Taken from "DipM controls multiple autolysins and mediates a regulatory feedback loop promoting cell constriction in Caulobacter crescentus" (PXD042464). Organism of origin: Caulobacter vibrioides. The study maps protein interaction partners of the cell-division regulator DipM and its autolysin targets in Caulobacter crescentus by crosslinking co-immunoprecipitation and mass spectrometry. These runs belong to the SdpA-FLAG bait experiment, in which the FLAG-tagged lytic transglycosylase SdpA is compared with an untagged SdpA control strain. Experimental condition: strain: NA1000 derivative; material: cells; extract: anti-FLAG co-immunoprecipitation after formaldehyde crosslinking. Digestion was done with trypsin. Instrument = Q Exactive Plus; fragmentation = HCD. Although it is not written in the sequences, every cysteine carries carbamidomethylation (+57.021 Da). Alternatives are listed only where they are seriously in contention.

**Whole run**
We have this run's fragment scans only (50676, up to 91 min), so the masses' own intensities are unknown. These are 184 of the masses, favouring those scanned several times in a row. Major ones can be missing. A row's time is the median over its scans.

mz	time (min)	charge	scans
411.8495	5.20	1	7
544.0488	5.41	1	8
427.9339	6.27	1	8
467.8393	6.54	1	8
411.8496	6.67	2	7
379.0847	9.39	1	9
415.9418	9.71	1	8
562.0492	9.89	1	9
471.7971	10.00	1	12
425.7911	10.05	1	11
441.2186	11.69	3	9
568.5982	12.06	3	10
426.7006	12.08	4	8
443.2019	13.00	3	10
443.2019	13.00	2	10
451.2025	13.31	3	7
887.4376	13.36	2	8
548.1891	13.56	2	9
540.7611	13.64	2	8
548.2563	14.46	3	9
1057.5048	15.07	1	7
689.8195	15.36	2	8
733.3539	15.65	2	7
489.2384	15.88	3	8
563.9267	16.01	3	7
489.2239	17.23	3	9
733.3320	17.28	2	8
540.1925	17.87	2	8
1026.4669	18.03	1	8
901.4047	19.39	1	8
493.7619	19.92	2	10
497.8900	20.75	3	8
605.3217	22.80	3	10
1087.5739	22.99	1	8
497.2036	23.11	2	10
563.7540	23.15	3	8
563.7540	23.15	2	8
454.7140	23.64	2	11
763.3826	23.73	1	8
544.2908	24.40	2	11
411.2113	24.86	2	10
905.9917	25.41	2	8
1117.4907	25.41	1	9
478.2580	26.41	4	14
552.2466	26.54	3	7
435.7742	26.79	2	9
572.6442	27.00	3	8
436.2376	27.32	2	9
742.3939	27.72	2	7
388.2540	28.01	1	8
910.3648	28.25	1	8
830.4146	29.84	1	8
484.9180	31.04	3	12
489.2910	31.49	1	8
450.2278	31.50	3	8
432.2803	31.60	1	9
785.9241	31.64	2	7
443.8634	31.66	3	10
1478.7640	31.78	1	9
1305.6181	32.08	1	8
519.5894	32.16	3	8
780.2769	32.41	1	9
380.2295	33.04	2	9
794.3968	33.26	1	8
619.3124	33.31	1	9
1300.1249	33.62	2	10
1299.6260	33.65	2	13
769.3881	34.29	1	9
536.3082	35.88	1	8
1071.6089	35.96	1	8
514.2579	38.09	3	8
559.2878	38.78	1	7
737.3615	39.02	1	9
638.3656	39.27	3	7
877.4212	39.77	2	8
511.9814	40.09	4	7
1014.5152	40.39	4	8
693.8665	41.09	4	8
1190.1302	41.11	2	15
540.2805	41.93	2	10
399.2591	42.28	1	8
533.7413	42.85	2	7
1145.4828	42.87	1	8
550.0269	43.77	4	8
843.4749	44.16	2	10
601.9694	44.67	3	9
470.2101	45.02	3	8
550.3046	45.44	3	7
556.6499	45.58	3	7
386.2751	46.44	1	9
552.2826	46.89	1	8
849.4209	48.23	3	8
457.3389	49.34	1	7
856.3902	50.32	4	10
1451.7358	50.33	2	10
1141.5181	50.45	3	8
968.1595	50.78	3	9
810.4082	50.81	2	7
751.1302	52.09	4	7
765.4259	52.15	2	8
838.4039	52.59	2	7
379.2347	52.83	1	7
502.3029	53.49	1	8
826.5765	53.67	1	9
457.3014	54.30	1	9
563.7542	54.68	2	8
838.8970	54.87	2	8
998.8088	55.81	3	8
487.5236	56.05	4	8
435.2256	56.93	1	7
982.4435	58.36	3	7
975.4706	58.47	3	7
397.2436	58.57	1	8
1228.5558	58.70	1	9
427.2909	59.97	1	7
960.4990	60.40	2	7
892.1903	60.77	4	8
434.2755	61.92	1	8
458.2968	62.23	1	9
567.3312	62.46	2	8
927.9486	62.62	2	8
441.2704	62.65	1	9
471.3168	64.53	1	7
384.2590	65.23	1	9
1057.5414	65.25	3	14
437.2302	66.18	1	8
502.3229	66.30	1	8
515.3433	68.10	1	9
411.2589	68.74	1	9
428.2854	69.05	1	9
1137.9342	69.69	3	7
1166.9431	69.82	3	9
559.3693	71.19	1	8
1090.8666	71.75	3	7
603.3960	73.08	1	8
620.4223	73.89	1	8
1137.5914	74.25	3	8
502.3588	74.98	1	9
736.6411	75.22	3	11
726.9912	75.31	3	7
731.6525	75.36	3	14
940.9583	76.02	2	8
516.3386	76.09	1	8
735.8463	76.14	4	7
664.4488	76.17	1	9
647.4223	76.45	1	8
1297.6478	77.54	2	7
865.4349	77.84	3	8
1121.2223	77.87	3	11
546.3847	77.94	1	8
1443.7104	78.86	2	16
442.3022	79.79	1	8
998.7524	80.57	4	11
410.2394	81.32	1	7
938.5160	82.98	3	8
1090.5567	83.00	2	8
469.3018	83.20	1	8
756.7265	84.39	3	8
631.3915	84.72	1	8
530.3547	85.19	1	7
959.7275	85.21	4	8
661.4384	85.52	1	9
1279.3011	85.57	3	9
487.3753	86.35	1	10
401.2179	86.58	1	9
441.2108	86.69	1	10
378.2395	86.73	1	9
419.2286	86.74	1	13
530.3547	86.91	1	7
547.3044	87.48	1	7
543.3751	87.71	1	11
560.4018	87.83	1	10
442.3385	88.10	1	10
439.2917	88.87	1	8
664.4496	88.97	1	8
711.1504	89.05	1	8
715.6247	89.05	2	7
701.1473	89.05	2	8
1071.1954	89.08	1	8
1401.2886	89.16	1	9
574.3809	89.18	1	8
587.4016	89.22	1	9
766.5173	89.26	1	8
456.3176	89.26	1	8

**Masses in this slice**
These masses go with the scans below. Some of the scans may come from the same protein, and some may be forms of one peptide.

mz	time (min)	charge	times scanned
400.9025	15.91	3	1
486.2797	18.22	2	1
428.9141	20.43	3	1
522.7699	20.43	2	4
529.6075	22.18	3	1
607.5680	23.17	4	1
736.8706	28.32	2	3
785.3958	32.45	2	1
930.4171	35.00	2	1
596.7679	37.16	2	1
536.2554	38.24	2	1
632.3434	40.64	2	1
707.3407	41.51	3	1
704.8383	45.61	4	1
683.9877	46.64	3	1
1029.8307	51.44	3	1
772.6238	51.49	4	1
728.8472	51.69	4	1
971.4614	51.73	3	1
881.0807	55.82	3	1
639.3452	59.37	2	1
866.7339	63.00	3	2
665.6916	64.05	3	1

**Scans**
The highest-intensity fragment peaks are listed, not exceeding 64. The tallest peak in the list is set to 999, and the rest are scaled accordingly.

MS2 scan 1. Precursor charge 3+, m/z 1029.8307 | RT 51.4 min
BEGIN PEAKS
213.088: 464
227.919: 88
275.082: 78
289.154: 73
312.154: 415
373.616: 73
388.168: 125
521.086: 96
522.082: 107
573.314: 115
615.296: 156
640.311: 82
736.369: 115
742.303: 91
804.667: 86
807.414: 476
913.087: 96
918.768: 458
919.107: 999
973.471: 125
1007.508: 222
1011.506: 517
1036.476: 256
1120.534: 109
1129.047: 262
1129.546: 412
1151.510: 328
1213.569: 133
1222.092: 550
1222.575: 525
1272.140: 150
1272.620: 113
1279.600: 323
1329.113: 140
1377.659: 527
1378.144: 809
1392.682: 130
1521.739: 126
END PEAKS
Ion assignments:
312.15 int(PDV)
573.31 y(5)
640.31 y(11)^2
736.37 y(6)
742.30 int(PDVWED)
807.41 y(7)
1036.48 y(9)
1120.53 y(19)-NH3^2
1129.05 y(19)^2
1129.55 y(19)^2 M+1
1151.51 y(10)
1213.57 y(20)-NH3^2
1222.09 y(20)^2
1279.60 y(11)
1329.11 y(22)^2
1377.66 y(23)^2
1392.68 y(12)
1521.74 y(13)
Top hit: IGYPDVWEDYSKLEIKDNDAYGNVQR
ID confidence: 0.90
Protein: Zinc metalloprotease (CCNA_03619, A0A0H3CCN8)

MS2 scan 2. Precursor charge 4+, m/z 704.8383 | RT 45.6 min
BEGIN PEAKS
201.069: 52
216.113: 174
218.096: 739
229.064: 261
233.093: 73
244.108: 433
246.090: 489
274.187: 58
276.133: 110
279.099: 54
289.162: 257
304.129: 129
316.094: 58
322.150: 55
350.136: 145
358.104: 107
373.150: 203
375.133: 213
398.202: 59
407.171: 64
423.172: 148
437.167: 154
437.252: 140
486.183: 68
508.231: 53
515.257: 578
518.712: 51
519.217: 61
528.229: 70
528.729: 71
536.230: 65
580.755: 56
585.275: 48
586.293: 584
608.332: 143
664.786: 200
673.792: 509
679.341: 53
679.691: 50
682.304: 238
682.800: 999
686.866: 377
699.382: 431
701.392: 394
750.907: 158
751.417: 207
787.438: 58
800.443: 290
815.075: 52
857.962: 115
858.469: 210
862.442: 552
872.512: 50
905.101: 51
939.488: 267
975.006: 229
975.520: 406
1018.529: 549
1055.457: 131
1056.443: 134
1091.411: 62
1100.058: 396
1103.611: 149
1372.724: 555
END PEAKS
Ion assignments:
216.11 int(GW-CO)
218.10 a(2)
229.06 b(2)-NH3
244.11 int(GW)
246.09 b(2)
279.10 int(YD)
289.16 y(2)
350.14 int(AYD)
358.10 b(3)-NH3
373.15 int(EGW)
375.13 b(3)
398.20 int(KPGD)
407.17 int(GWY)
437.17 int(SAYD)
515.26 y(4)
586.29 y(5)
679.34 y(18)^3
686.87 y(12)^2
699.38 y(6)
750.91 y(13)^2
800.44 y(14)^2
857.96 y(15)^2
858.47 y(15)^2 M+1
862.44 y(7)
939.49 y(16)^2
975.01 y(17)^2
975.52 y(8)
1018.53 y(18)^2
1100.06 y(19)^2
1103.61 y(9)
1372.72 y(12)
Top hit: NMEGWYSAYDVKPGDKLYIAPENR
ID confidence: 0.99
Protein: Zinc metalloprotease (CCNA_03619, A0A0H3CCN8)

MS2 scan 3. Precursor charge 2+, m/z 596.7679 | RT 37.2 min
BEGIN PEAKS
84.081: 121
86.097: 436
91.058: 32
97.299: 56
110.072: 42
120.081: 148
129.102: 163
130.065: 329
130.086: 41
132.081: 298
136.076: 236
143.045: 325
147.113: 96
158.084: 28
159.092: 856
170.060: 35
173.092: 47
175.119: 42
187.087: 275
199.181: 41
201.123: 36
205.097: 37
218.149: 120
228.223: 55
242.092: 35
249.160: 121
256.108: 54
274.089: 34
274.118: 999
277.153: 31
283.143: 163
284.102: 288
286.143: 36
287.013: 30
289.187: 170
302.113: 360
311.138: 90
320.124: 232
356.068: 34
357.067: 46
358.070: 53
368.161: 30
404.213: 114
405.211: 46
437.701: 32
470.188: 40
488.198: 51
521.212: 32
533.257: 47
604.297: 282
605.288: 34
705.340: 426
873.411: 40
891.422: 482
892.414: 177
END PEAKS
Ion assignments:
84.08 immonium K-NH3
129.10 y(1)-H2O
130.09 y(1)-NH3
147.11 y(1)
159.09 immonium W
173.09 int(TA)
201.12 y(2)-NH3
218.15 y(2)
274.12 a(2)
284.10 b(2)-H2O
289.19 y(3)
302.11 b(2)
404.21 y(4)
437.70 y(8)-NH3^2
470.19 b(3)-H2O
488.20 b(3)
533.26 y(5)
604.30 y(6)
705.34 y(7)
873.41 y(8)-H2O
891.42 y(8)
Top hit: DWWTAEDAAK
ID confidence: 0.99
Protein: Zinc metalloprotease (CCNA_03619, A0A0H3CCN8)

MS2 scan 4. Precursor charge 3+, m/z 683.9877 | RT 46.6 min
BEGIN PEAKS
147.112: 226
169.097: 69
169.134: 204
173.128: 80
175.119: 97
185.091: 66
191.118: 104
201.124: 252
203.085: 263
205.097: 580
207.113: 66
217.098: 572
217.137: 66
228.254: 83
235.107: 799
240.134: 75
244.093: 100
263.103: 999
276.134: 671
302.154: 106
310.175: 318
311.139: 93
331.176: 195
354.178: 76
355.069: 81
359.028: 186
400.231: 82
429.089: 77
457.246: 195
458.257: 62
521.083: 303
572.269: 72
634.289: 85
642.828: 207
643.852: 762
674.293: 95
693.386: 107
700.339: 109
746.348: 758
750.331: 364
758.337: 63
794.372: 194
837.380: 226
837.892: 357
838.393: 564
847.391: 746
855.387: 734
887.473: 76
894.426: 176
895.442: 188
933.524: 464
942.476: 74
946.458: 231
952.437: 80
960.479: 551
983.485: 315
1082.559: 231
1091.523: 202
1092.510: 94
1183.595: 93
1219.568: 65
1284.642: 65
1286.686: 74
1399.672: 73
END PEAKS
Ion assignments:
147.11 y(1)
235.11 a(2)
263.10 b(2)
310.18 y(2)
457.25 y(3)
572.27 y(4)
642.83 y(11)^2
700.34 y(12)^2
758.34 y(6)
794.37 y(14)^2
837.38 y(7)-H2O
837.89 y(15)^2
838.39 y(15)^2 M+1
855.39 y(7)
894.43 y(16)^2
952.44 b(17)^2
983.49 y(8)
1082.56 y(9)
1183.60 y(10)
1284.64 y(11)
1399.67 y(12)
Top hit: FDLSGMDTTVKPGEDFYK
ID confidence: 0.99
Protein: Zinc metalloprotease (CCNA_03619, A0A0H3CCN8)

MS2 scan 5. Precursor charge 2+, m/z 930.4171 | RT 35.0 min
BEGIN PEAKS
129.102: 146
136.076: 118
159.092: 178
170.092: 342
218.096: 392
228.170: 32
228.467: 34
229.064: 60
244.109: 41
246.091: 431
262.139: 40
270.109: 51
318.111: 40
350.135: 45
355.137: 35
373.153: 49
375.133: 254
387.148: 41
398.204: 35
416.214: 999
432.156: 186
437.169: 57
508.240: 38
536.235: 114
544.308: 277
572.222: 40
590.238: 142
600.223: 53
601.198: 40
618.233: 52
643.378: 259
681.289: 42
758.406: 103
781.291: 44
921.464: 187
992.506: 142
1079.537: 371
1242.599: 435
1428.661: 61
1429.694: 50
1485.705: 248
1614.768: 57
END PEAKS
Relative to scan 2, this peptide measures about 956.50 Da lighter. Shared peaks include scan 2's b(2) and b(3). Shifted by that mass: that scan's y(12) to 416.21 (y(4) here).
Ion assignments:
129.10 y(1)-H2O
136.08 immonium Y
159.09 immonium W
218.10 a(2)
228.17 int(VK)
229.06 b(2)-NH3
244.11 int(GW)
246.09 b(2)
262.14 y(2)
270.11 int(PGD)
318.11 int(MEG)
350.14 int(AYD)
355.14 int(EGW-H2O)
373.15 int(EGW)
375.13 b(3)
398.20 y(4)-H2O
416.21 y(4)
432.16 b(4)
437.17 int(SAYD)
544.31 y(5)
590.24 a(5)
600.22 b(5)-H2O
618.23 b(5)
643.38 y(6)
758.41 y(7)
781.29 b(6)
921.46 y(8)
992.51 y(9)
1079.54 y(10)
1242.60 y(11)
1485.71 y(13)
Top hit: NMEGWYSAYDVKPGDK
ID confidence: 0.99
Protein: Zinc metalloprotease (CCNA_03619, A0A0H3CCN8)

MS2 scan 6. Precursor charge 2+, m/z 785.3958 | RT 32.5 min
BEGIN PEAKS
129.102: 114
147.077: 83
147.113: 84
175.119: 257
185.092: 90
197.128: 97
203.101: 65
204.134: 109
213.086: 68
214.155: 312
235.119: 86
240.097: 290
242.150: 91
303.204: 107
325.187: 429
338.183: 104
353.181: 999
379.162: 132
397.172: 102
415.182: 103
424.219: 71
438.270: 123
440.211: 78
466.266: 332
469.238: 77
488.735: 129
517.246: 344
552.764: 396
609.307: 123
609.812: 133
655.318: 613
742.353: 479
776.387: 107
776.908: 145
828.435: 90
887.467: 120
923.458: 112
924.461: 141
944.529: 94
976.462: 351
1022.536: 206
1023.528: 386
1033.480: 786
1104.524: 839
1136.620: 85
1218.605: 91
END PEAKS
Ion assignments:
175.12 y(1)
185.09 int(SP)
214.16 int(QI-CO)
235.12 int(PH)
240.10 b(2)
242.15 int(QI)
325.19 a(3)
338.18 y(2)
353.18 b(3)
438.27 a(4)
440.21 y(7)^2
466.27 b(4)
488.74 y(8)^2
517.25 y(9)^2
552.76 y(10)^2
609.31 y(11)^2
609.81 y(11)^2 M+1
655.32 y(5)
742.35 y(6)
776.39 precursor-H2O^2
828.44 b(8)
976.46 y(8)
1033.48 y(9)
1104.52 y(10)
Top hit: (pyro)-QQIIAGPHSPGYYR
ID confidence: 0.99
Protein: Zinc metalloprotease (CCNA_03619, A0A0H3CCN8)

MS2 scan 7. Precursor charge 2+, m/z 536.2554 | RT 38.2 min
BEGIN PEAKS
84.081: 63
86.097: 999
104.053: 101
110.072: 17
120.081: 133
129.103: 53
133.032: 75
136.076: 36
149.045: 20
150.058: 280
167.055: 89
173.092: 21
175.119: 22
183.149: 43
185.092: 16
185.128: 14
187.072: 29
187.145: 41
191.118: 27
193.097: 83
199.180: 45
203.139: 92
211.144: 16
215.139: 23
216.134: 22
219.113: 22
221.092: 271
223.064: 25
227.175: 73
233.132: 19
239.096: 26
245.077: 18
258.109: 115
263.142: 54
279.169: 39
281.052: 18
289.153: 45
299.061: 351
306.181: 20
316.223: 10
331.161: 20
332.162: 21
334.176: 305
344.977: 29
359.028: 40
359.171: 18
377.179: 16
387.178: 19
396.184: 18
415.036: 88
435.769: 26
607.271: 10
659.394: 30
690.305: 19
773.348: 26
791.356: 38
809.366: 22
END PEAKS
Ion assignments:
84.08 immonium K-NH3
86.10 immonium L/I
104.05 immonium M
120.08 immonium F
150.06 y(1)
187.15 int(TL-CO)
215.14 int(TL)
216.13 b(2)
245.08 int(DE)
263.14 y(2)
331.16 b(3)
396.18 b(7)-H2O^2
607.27 b(5)
690.31 b(6)-H2O
791.36 b(7)-H2O
809.37 b(7)
Top hit: SKDEFTTLM
ID confidence: 0.70
Protein: Zinc metalloprotease (CCNA_03619, A0A0H3CCN8), if the peptide is right

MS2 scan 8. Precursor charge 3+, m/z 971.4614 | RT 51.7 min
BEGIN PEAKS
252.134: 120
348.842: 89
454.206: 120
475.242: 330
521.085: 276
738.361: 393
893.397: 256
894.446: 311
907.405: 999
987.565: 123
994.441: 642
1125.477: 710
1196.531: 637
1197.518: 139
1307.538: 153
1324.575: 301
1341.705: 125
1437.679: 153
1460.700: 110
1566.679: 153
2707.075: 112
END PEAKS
Ion assignments:
454.21 y(7)^2
475.24 y(3)
738.36 b(13)^2
893.40 b(7)
894.45 b(16)^2
907.41 y(7)
994.44 y(8)
1125.48 y(9)
1196.53 y(10)
1307.54 y(11)-NH3
1324.58 y(11)
1437.68 y(12)
1566.68 y(13)
Top hit: DRDKTYNPATLAELQAMSPGYDWNR
ID confidence: 0.90
Protein: Zinc metalloprotease (CCNA_03619, A0A0H3CCN8)

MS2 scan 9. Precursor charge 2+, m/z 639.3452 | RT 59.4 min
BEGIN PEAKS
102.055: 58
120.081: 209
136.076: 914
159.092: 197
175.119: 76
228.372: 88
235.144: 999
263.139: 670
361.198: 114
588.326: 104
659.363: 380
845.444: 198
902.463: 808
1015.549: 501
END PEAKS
Ion assignments:
136.08 immonium Y
159.09 immonium W
175.12 y(1)
235.14 a(2)
263.14 b(2)
361.20 y(2)
588.33 y(4)
659.36 y(5)
845.44 y(6)
902.46 y(7)
1015.55 y(8)
Top hit: VYLGWAQVWR
ID confidence: 0.99
Protein: Zinc metalloprotease (CCNA_03619, A0A0H3CCN8)

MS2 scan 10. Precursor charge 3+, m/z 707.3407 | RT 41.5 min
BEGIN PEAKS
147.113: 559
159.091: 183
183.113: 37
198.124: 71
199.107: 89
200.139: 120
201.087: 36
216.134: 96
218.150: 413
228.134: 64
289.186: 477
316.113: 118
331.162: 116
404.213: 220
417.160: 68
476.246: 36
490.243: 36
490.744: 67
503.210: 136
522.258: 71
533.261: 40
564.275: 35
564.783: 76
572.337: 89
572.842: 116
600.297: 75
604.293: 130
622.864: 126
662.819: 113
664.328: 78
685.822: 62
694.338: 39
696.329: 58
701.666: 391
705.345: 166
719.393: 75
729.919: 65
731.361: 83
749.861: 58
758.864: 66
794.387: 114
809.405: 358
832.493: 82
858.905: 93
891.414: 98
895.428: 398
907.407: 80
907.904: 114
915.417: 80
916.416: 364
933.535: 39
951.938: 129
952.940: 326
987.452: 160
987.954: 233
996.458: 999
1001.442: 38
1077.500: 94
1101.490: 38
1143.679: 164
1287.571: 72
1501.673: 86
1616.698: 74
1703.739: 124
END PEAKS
Relative to scan 3, the neutral mass is about 927.48 Da heavier. Recurring here: scan 3's y(1), y(2), y(3), y(4), y(5), y(6), y(7) and y(8).
Ion assignments:
147.11 y(1)
159.09 immonium W
198.12 b(2)-H2O
199.11 b(2)-NH3
200.14 y(2)-H2O
201.09 int(AE)
216.13 b(2)
218.15 y(2)
289.19 y(3)
316.11 int(AED)
331.16 b(3)
404.21 y(4)
417.16 int(TAED)
503.21 b(5)
522.26 b(10)^2
533.26 y(5)
604.29 y(6)
701.67 precursor-NH3^3
705.35 y(7)
731.36 y(12)^2
749.86 b(13)-H2O^2
758.86 b(13)^2
794.39 b(14)^2
809.41 y(14)^2
858.91 b(15)^2
891.41 y(8)
895.43 y(16)^2
907.41 b(16)-H2O^2
907.90 b(16)-NH3^2
916.42 b(16)^2
951.94 b(17)^2
952.94 y(17)^2
987.45 b(18)^2
987.95 y(18)-NH3^2
996.46 y(18)^2
1077.50 y(9)
Top hit: KSDGDGVLRDWWTAEDAAK
ID confidence: 0.99
Protein: Zinc metalloprotease (CCNA_03619, A0A0H3CCN8)

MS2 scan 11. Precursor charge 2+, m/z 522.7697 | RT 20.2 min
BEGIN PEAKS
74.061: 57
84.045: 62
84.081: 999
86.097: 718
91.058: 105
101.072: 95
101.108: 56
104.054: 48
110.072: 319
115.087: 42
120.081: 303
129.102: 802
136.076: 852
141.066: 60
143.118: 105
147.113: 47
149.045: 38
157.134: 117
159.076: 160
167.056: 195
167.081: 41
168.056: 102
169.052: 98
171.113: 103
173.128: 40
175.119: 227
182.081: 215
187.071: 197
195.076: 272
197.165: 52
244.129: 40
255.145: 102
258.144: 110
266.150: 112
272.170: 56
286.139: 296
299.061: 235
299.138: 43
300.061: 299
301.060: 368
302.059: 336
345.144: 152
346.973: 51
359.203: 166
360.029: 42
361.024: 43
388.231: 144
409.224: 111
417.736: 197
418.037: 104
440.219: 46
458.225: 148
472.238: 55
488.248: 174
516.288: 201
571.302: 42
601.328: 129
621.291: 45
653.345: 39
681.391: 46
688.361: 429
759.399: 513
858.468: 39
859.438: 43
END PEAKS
Ion assignments:
84.05 immonium E-H2O
86.10 immonium L/I
159.08 a(2)
175.12 y(1)
187.07 b(2)
255.15 y(2)-NH3
258.14 a(3)
272.17 y(2)
286.14 b(3)
359.20 y(3)
488.25 y(4)
601.33 y(5)
688.36 y(6)
759.40 y(7)
858.47 y(8)
Top hit: ADVASLESPR
ID confidence: 0.99
Protein: Zinc metalloprotease (CCNA_03619, A0A0H3CCN8)

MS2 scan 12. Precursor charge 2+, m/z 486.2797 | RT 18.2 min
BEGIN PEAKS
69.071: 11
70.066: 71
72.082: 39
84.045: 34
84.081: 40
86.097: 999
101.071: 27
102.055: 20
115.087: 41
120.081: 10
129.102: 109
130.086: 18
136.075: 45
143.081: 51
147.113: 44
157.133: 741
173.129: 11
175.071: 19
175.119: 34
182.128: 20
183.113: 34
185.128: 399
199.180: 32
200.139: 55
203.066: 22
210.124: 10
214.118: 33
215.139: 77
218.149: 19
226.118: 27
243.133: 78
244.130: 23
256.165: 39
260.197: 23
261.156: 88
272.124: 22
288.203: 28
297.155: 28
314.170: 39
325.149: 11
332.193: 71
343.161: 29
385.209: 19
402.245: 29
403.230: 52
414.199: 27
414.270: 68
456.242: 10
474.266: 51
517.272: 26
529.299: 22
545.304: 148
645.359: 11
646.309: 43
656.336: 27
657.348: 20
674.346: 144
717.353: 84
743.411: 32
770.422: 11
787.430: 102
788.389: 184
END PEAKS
Ion assignments:
84.05 immonium E-H2O
84.08 immonium K-NH3
86.10 immonium L/I
102.06 immonium E
115.09 int(AA-CO)
129.10 y(1)-H2O
130.09 y(1)-NH3
143.08 int(AA)
147.11 y(1)
157.13 a(2)
185.13 b(2)
214.12 int(AAA)
215.14 int(IE-CO)
243.13 int(IE)
244.13 y(2)-NH3
261.16 y(2)
272.12 int(EAA)
314.17 int(IEA)
332.19 y(3)
343.16 int(EAAA)
385.21 y(8)-H2O^2
403.23 y(4)
474.27 y(5)
545.30 y(6)
656.34 y(7)-H2O
674.35 y(7)
787.43 y(8)
Top hit: AIIEAAAANK
ID confidence: 0.99
Protein: Zinc metalloprotease (CCNA_03619, A0A0H3CCN8)

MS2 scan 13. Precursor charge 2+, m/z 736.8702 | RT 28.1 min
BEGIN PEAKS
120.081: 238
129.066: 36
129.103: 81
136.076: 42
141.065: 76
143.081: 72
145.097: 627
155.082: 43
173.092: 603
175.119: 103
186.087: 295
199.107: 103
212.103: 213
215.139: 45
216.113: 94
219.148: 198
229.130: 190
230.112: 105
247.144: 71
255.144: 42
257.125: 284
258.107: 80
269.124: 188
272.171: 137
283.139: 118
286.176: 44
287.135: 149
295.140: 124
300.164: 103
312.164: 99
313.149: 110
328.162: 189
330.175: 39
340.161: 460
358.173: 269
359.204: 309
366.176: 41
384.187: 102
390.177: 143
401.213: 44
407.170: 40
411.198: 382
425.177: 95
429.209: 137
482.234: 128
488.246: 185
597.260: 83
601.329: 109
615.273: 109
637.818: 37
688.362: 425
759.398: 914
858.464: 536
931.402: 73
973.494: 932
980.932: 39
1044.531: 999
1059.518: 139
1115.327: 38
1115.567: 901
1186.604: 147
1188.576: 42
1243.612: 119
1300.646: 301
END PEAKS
Against scan 11, the neutral mass is about 428.20 Da heavier. The peaks in common include that scan's y(1), y(2), y(3), y(4), y(5), y(6), y(7) and y(8). Shifted by that mass: that scan's b(2) to 615.27 (b(8) here).
Ion assignments:
129.07 int(AG)
143.08 int(AA)
145.10 a(2)
155.08 b(2)-H2O
173.09 b(2)
175.12 y(1)
186.09 int(AGG)
212.10 b(3)-H2O
230.11 b(3)
255.14 y(2)-NH3
257.13 int(AGGA)
258.11 int(AAD)
269.12 b(4)-H2O
272.17 y(2)
287.14 b(4)
330.18 a(5)
340.16 b(5)-H2O
358.17 b(5)
359.20 y(3)
401.21 a(6)
411.20 b(6)-H2O
429.21 b(6)
482.23 b(7)-H2O
488.25 y(4)
597.26 b(8)-H2O
601.33 y(5)
615.27 b(8)
688.36 y(6)
759.40 y(7)
858.46 y(8)
973.49 y(9)
1044.53 y(10)
1115.57 y(11)
1186.60 y(12)
1300.65 y(14)
Top hit: TAGGAAADVASLESPR
ID confidence: 0.99
Protein: Zinc metalloprotease (CCNA_03619, A0A0H3CCN8)

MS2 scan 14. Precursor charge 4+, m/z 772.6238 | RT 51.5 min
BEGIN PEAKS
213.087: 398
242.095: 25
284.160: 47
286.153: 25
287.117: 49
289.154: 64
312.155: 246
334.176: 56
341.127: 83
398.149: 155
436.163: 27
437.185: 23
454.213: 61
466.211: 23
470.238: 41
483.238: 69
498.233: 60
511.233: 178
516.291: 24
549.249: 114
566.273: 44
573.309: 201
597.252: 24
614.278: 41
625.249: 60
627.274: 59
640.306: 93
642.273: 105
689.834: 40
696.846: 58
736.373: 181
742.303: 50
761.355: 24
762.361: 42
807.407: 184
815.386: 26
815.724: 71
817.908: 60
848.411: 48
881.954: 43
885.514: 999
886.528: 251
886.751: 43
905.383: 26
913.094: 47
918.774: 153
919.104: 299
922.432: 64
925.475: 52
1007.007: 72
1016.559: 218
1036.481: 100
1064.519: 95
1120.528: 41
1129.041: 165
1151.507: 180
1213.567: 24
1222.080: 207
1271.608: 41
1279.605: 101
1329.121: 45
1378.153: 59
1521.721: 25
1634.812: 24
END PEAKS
The same neutral mass as scan 1, at another charge and at about the same time. Shared peaks include scan 1's y(9), y(10), y(11), y(11)^2, y(13), y(19)^2, y(20)^2 and y(22)^2.
Ion assignments:
286.15 y(2)-NH3
312.16 int(PDV)
334.18 b(3)
498.23 int(PDVW)
516.29 y(4)
573.31 y(5)
627.27 int(PDVWE)
640.31 y(11)^2
696.85 y(12)^2
736.37 y(6)
742.30 int(PDVWED)
807.41 y(7)
817.91 y(14)^2
881.95 y(15)^2
918.77 y(23)^3
919.10 y(23)^3 M+1
922.43 y(8)
925.48 y(16)^2
1007.01 y(17)^2
1036.48 y(9)
1064.52 y(18)^2
1120.53 y(19)-NH3^2
1129.04 y(19)^2
1151.51 y(10)
1213.57 y(20)-NH3^2
1222.08 y(20)^2
1271.61 y(21)^2
1279.61 y(11)
1329.12 y(22)^2
1521.72 y(13)
1634.81 y(14)
Top hit: IGYPDVWEDYSKLEIKDNDAYGNVQR
ID confidence: 0.99
Protein: Zinc metalloprotease (CCNA_03619, A0A0H3CCN8)

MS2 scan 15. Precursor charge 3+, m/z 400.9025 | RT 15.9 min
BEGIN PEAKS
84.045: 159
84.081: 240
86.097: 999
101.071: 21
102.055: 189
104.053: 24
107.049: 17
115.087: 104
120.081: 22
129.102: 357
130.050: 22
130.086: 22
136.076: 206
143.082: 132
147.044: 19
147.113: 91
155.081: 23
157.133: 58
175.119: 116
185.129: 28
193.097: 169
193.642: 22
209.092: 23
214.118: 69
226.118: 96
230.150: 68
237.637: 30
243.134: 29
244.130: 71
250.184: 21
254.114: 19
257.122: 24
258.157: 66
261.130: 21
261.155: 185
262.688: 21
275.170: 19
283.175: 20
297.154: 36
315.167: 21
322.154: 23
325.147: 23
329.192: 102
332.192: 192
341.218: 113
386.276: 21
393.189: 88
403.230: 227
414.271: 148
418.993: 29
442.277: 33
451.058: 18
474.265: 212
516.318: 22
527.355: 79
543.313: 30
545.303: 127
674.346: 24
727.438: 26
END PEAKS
Against scan 12, the neutral mass is about 229.14 Da heavier. The peaks in common include scan 12's y(1), y(2), y(3), y(4), y(5), y(6) and y(7). Shifted by that mass: scan 12's b(2) to 414.27 (b(4) here).
Ion assignments:
84.05 immonium E-H2O
84.08 immonium K-NH3
86.10 immonium L/I
102.06 immonium E
115.09 int(AA-CO)
129.10 y(1)-H2O
130.09 y(1)-NH3
143.08 int(AA)
147.11 y(1)
157.13 int(AI-CO)
185.13 int(AI)
214.12 int(AAA)
230.15 b(2)
237.64 y(5)^2
243.13 int(IE)
244.13 y(2)-NH3
257.12 int(AAN)
261.16 y(2)
283.18 b(3)-H2O
315.17 y(3)-NH3
332.19 y(3)
386.28 a(4)
403.23 y(4)
414.27 b(4)
474.27 y(5)
527.36 b(5)
545.30 y(6)
674.35 y(7)
727.44 b(7)
Top hit: TKAIIEAAAANK
ID confidence: 0.99
Protein: Zinc metalloprotease (CCNA_03619, A0A0H3CCN8)

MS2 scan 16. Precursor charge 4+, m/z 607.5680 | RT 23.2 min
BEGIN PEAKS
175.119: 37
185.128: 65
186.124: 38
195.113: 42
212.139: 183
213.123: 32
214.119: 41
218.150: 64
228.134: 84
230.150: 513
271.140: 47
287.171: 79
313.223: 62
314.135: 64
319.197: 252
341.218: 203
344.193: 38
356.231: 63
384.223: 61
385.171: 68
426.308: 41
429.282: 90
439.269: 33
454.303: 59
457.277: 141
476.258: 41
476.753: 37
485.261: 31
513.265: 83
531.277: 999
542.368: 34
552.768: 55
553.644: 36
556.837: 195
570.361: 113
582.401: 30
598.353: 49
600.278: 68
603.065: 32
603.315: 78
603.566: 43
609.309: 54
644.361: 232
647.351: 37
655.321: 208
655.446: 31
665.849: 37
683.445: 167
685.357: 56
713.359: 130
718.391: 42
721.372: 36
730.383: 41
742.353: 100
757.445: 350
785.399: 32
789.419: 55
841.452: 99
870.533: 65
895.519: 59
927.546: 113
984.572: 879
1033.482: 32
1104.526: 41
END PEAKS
Relative to scan 6, this peptide measures about 857.47 Da heavier. Shared peaks include that scan's y(1), y(5), y(6), y(9), y(10), y(10)^2 and y(11)^2.
Ion assignments:
175.12 y(1)
476.26 b(8)-H2O^2
485.26 b(8)^2
552.77 y(10)^2
600.28 b(5)
603.07 precursor-H2O^4
603.32 precursor-NH3^4
603.57 precursor-NH3^4 M+1
609.31 y(11)^2
655.32 y(5)
665.85 y(12)^2
713.36 b(6)
721.37 y(13)-NH3^2
742.35 y(6)
785.40 y(14)-NH3^2
841.45 b(7)
1033.48 y(9)
1104.53 y(10)
Top hit: QRDEALKQQIIAGPHSPGYYR
ID confidence: 0.99
Protein: Zinc metalloprotease (CCNA_03619, A0A0H3CCN8)
Likely co-fragmented peptide: TKGGIIIPDTAK, charge 2, m/z 607.36; its peaks: y(2) 218.15, b(2) 230.15, b(3) 287.17, y(3) 319.20, b(4) 344.19, b(5) 457.28, y(5) 531.28, b(6) 570.36, y(6) 644.36, b(7) 683.45, y(7) 757.45, y(8) 870.53, y(10) 984.57

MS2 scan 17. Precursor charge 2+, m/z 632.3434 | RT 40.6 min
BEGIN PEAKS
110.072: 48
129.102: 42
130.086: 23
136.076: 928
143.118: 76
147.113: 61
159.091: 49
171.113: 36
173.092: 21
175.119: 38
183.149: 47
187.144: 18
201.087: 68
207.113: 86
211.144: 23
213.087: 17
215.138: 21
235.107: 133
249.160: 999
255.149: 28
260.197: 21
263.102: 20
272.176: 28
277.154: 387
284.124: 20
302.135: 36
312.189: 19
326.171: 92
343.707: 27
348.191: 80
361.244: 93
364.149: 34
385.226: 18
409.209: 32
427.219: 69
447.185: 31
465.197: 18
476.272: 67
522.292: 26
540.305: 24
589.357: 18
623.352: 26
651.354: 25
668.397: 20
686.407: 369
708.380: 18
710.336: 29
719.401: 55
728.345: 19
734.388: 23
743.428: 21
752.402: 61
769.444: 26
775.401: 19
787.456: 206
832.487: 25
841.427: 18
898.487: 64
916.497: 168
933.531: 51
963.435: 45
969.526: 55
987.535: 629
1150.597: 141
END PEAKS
Ion assignments:
129.10 y(1)-H2O
130.09 y(1)-NH3
136.08 immonium Y
147.11 y(1)
173.09 int(AE-CO)
183.15 int(PL-CO)
187.14 int(TL-CO)
201.09 int(AE)
207.11 int(YA-CO)
211.14 int(PL)
215.14 int(TL)
235.11 int(YA)
249.16 a(2)
260.20 y(2)
277.15 b(2)
284.12 int(AET-H2O)
302.14 int(AET)
312.19 int(TPL)
326.17 int(PLD)
343.71 y(6)^2
348.19 b(3)
361.24 y(3)
364.15 int(YAE)
385.23 y(7)-H2O^2
427.22 int(TPLD)
465.20 int(YAET)
476.27 y(4)
540.31 int(PLDTL)
589.36 y(5)
668.40 y(6)-H2O
686.41 y(6)
769.44 y(7)-H2O
787.46 y(7)
898.49 y(8)-H2O
916.50 y(8)
969.53 y(9)-H2O
987.54 y(9)
1150.60 y(10)
Top hit: IYAETPLDTLK
ID confidence: 0.99
Protein: Zinc metalloprotease (CCNA_03619, A0A0H3CCN8)

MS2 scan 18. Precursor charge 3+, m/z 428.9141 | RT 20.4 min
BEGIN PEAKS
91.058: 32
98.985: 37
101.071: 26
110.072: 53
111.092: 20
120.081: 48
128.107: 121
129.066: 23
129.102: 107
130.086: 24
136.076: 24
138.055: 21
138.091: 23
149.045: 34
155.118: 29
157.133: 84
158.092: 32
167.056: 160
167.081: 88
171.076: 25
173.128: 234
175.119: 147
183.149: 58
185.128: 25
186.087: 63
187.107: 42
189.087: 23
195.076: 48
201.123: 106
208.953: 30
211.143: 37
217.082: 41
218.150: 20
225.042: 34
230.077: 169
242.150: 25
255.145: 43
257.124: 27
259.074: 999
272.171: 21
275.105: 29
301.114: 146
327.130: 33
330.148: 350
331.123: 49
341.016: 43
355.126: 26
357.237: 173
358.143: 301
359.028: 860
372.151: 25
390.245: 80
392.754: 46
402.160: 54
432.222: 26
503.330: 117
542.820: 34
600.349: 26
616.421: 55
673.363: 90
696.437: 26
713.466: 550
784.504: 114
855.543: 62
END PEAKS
Ion assignments:
158.09 y(1)-NH3
173.13 a(2)
175.12 y(1)
201.12 b(2)
257.12 int(NAA)
301.11 int(DNA)
331.12 int(TDN)
357.24 y(6)^2
372.15 int(DNAA)
390.25 y(3)
392.75 y(7)^2
402.16 int(TDNA)
503.33 y(4)
696.44 y(6)-NH3
713.47 y(6)
784.50 y(7)
855.54 y(8)
Top hit: VTDNAAPLLSKR
ID confidence: 0.99
Protein: Zinc metalloprotease (CCNA_03619, A0A0H3CCN8)

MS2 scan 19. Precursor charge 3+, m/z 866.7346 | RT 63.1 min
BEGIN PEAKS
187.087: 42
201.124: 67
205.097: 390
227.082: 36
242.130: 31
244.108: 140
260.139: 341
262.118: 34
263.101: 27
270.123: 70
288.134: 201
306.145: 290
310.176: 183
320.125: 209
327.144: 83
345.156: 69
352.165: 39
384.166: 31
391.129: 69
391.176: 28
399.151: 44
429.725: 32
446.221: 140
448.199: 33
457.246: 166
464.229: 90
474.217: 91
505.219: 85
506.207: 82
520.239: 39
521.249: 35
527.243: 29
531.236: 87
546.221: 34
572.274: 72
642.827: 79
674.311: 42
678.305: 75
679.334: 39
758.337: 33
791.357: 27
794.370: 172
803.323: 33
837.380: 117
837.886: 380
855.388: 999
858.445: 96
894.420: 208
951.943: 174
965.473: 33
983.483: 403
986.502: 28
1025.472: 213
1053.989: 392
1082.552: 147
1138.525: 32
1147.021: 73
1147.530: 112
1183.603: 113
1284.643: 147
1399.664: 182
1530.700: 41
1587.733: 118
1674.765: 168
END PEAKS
Against scan 4, this peptide measures about 548.24 Da heavier. The peaks in common include scan 4's y(8), y(9), y(10), y(11), y(11)^2, y(12), y(14)^2 and y(15)^2.
Ion assignments:
187.09 b(2)-H2O
201.12 int(LS)
205.10 b(2)
244.11 int(WG)
263.10 int(FD)
288.13 b(3)-H2O
306.15 b(3)
310.18 y(2)
320.13 int(GFD)
327.14 int(GTW-H2O)
345.16 int(GTW)
391.13 int(SGMD)
391.18 int(WGF)
399.15 int(PGED)
457.25 y(3)
474.22 b(4)-H2O
506.21 int(WGFD)
531.24 b(5)-H2O
546.22 int(PGEDF)
572.27 y(4)
642.83 y(11)^2
678.31 b(6)-H2O
758.34 y(6)
794.37 y(14)^2
837.38 y(7)-H2O
837.89 y(15)^2
855.39 y(7)
951.94 y(17)^2
965.47 y(8)-H2O
983.48 y(8)
1025.47 y(18)^2
1053.99 y(19)^2
1082.55 y(9)
1147.02 y(20)^2
1147.53 y(20)^2 M+1
1183.60 y(10)
1284.64 y(11)
1399.66 y(12)
1530.70 y(13)
1587.73 y(14)
1674.77 y(15)
Top hit: FGTWGFDLSGMDTTVKPGEDFYK
ID confidence: 0.99
Protein: Zinc metalloprotease (CCNA_03619, A0A0H3CCN8)

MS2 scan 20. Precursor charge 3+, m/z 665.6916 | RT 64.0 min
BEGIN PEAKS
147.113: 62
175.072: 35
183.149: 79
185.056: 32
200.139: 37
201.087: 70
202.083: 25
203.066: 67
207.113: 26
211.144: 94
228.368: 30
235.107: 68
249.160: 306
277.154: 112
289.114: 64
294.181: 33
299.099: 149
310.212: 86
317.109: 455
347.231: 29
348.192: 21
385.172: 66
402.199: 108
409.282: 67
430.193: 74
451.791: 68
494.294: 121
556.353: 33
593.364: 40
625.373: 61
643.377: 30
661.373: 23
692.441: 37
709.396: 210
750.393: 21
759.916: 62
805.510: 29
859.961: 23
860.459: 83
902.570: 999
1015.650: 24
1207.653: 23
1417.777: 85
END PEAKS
Compared with scan 17, the neutral mass is about 731.38 Da heavier. Shared peaks include that scan's b(2), b(3) and y(1). Shifted by that mass, divided by the ion's charge: scan 17's y(4) to 1207.65 (y(10) here), y(6) to 1417.78 (y(12) here), y(6)^2 to 709.40 (y(12)^2 here).
Ion assignments:
147.11 y(1)
249.16 a(2)
277.15 b(2)
294.18 y(2)
348.19 b(3)
709.40 y(12)^2
750.39 y(6)
759.92 y(13)^2
859.96 y(15)^2
1207.65 y(10)
1417.78 y(12)
Top hit: IYAETPLDTLKAWQAFK
ID confidence: 0.99
Protein: Zinc metalloprotease (CCNA_03619, A0A0H3CCN8)

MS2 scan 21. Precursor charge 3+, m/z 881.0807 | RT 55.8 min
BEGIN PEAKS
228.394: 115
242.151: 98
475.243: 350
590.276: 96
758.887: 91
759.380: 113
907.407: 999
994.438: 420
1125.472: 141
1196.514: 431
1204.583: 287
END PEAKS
Relative to scan 8, this peptide measures about 271.14 Da lighter. The peaks in common include scan 8's y(3), y(7), y(8), y(9) and y(10). Shifted by that mass, divided by the ion's charge: that scan's b(16)^2 to 758.89 (b(14)^2 here).
Ion assignments:
242.15 int(LQ)
475.24 y(3)
590.28 y(4)
758.89 b(14)^2
907.41 y(7)
994.44 y(8)
1125.47 y(9)
1196.51 y(10)
1204.58 b(11)
Top hit: DKTYNPATLAELQAMSPGYDWNR
ID confidence: 0.90
Protein: Zinc metalloprotease (CCNA_03619, A0A0H3CCN8)

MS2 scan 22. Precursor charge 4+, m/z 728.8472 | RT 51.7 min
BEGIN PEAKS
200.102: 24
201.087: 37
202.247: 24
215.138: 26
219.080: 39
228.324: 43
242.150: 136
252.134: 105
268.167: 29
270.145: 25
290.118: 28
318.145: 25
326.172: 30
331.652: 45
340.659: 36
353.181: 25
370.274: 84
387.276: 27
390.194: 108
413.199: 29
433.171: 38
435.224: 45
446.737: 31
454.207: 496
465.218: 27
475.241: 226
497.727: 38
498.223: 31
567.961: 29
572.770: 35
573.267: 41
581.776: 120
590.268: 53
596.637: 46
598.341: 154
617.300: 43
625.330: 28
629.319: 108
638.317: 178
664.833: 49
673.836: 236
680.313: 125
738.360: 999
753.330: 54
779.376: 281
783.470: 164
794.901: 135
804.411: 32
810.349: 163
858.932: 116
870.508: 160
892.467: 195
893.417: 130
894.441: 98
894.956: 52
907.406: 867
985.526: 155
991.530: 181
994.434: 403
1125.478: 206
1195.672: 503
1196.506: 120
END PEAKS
Same neutral mass as scan 8, at another charge and at about the same time. Recurring here: scan 8's b(13)^2, b(16)^2, y(3), y(7), y(7)^2, y(8), y(9) and y(10).
Ion assignments:
200.10 int(QA)
201.09 int(AE)
215.14 int(TL)
219.08 int(MS)
242.15 int(LQ)
252.13 int(PAT-H2O)
270.15 int(PAT)
290.12 int(AMS)
318.15 int(PGY)
390.19 b(6)^2
433.17 int(PGYD)
454.21 y(7)^2
475.24 y(3)
497.73 y(8)^2
498.22 b(4)-NH3
572.77 b(10)-H2O^2
573.27 b(10)-NH3^2
581.78 b(10)^2
590.27 y(4)
596.64 b(16)^3
629.32 b(11)-H2O^2
638.32 b(11)^2
664.83 b(12)-H2O^2
673.84 b(12)^2
738.36 b(13)^2
753.33 y(5)
779.38 b(6)
794.90 b(14)^2
810.35 y(6)
858.93 b(15)^2
893.42 b(7)
894.44 b(16)^2
907.41 y(7)
994.43 y(8)
1125.48 y(9)
1196.51 y(10)
Top hit: DRDKTYNPATLAELQAMSPGYDWNR
ID confidence: 0.99
Protein: Zinc metalloprotease (CCNA_03619, A0A0H3CCN8)

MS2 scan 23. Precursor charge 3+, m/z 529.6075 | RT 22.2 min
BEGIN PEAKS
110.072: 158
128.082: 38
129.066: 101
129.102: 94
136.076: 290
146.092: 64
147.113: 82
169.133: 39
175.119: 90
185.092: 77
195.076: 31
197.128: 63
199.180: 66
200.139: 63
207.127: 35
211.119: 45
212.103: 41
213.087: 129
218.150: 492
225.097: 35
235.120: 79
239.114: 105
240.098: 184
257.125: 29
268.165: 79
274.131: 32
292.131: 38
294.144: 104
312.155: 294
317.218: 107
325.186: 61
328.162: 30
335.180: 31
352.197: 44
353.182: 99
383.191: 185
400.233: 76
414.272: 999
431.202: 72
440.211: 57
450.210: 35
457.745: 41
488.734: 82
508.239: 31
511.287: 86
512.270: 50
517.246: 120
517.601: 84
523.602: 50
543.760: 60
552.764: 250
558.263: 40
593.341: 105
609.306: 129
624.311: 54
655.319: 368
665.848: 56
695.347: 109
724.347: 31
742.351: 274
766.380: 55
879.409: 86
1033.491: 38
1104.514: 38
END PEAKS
Compared with scan 6, the neutral mass is about 17.02 Da heavier. The peaks in common include that scan's y(6), y(7)^2, y(8)^2, y(9), y(9)^2, y(10), y(10)^2 and y(11)^2. Shifted by that mass: scan 6's b(2) to 257.13.
Ion assignments:
110.07 immonium H
129.07 int(AG)
136.08 immonium Y
175.12 y(1)
185.09 int(SP)
225.10 int(HS)
235.12 int(PH)
239.11 b(2)-H2O
240.10 b(2)-NH3
257.13 b(2)
328.16 y(5)^2
352.20 b(3)-H2O
353.18 b(3)-NH3
431.20 y(7)-H2O^2
440.21 y(7)^2
457.75 b(9)-H2O^2
488.73 y(8)^2
508.24 y(9)-H2O^2
517.25 y(9)^2
523.60 precursor-H2O^3
543.76 y(10)-H2O^2
552.76 y(10)^2
558.26 y(4)
593.34 b(6)-H2O
609.31 y(11)^2
655.32 y(5)
665.85 y(12)^2
724.35 y(6)-H2O
742.35 y(6)
879.41 y(7)
1033.49 y(9)
1104.51 y(10)
Top hit: QQIIAGPHSPGYYR
ID confidence: 0.99
Protein: Zinc metalloprotease (CCNA_03619, A0A0H3CCN8)

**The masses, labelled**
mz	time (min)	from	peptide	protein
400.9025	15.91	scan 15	TKAIIEAAAANK	Zinc metalloprotease (A0A0H3CCN8)
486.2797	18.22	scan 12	AIIEAAAANK	Zinc metalloprotease (A0A0H3CCN8)
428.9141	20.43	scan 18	VTDNAAPLLSKR	Zinc metalloprotease (A0A0H3CCN8)
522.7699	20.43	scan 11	ADVASLESPR	Zinc metalloprotease (A0A0H3CCN8)
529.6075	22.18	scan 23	QQIIAGPHSPGYYR	Zinc metalloprotease (A0A0H3CCN8)
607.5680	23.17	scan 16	QRDEALKQQIIAGPHSPGYYR	Zinc metalloprotease (A0A0H3CCN8)
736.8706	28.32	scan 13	TAGGAAADVASLESPR	Zinc metalloprotease (A0A0H3CCN8)
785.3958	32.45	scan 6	(pyro)-QQIIAGPHSPGYYR	Zinc metalloprotease (A0A0H3CCN8)
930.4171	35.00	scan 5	NMEGWYSAYDVKPGDK	Zinc metalloprotease (A0A0H3CCN8)
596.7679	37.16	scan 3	DWWTAEDAAK	Zinc metalloprotease (A0A0H3CCN8)
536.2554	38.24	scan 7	SKDEFTTLM (uncertain)	Zinc metalloprotease (A0A0H3CCN8), if the peptide is right
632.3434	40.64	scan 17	IYAETPLDTLK	Zinc metalloprotease (A0A0H3CCN8)
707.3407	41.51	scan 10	KSDGDGVLRDWWTAEDAAK	Zinc metalloprotease (A0A0H3CCN8)
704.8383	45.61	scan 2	NMEGWYSAYDVKPGDKLYIAPENR	Zinc metalloprotease (A0A0H3CCN8)
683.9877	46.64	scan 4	FDLSGMDTTVKPGEDFYK	Zinc metalloprotease (A0A0H3CCN8)
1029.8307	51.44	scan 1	IGYPDVWEDYSKLEIKDNDAYGNVQR	Zinc metalloprotease (A0A0H3CCN8)
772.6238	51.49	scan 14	IGYPDVWEDYSKLEIKDNDAYGNVQR	Zinc metalloprotease (A0A0H3CCN8)
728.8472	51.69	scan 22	DRDKTYNPATLAELQAMSPGYDWNR	Zinc metalloprotease (A0A0H3CCN8)
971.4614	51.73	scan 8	DRDKTYNPATLAELQAMSPGYDWNR	Zinc metalloprotease (A0A0H3CCN8)
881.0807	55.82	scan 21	DKTYNPATLAELQAMSPGYDWNR	Zinc metalloprotease (A0A0H3CCN8)
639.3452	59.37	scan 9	VYLGWAQVWR	Zinc metalloprotease (A0A0H3CCN8)
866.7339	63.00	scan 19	FGTWGFDLSGMDTTVKPGEDFYK	Zinc metalloprotease (A0A0H3CCN8)
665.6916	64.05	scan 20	IYAETPLDTLKAWQAFK	Zinc metalloprotease (A0A0H3CCN8)

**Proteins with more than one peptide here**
- Scans 1, 2, 3, 4, 5, 6, 8, 9, 10, 11, 12, 13, 14, 15, 16, 17, 18, 19, 20, 21, 22 and 23: 19 peptides of Zinc metalloprotease (CCNA_03619, A0A0H3CCN8). These scans cover residues 44-82, 115-126, 273-297, 324-352, 447-472, 555-573, 640-649, 652-672 and 679-702 of its 706 residues. Scan 7 may belong here too.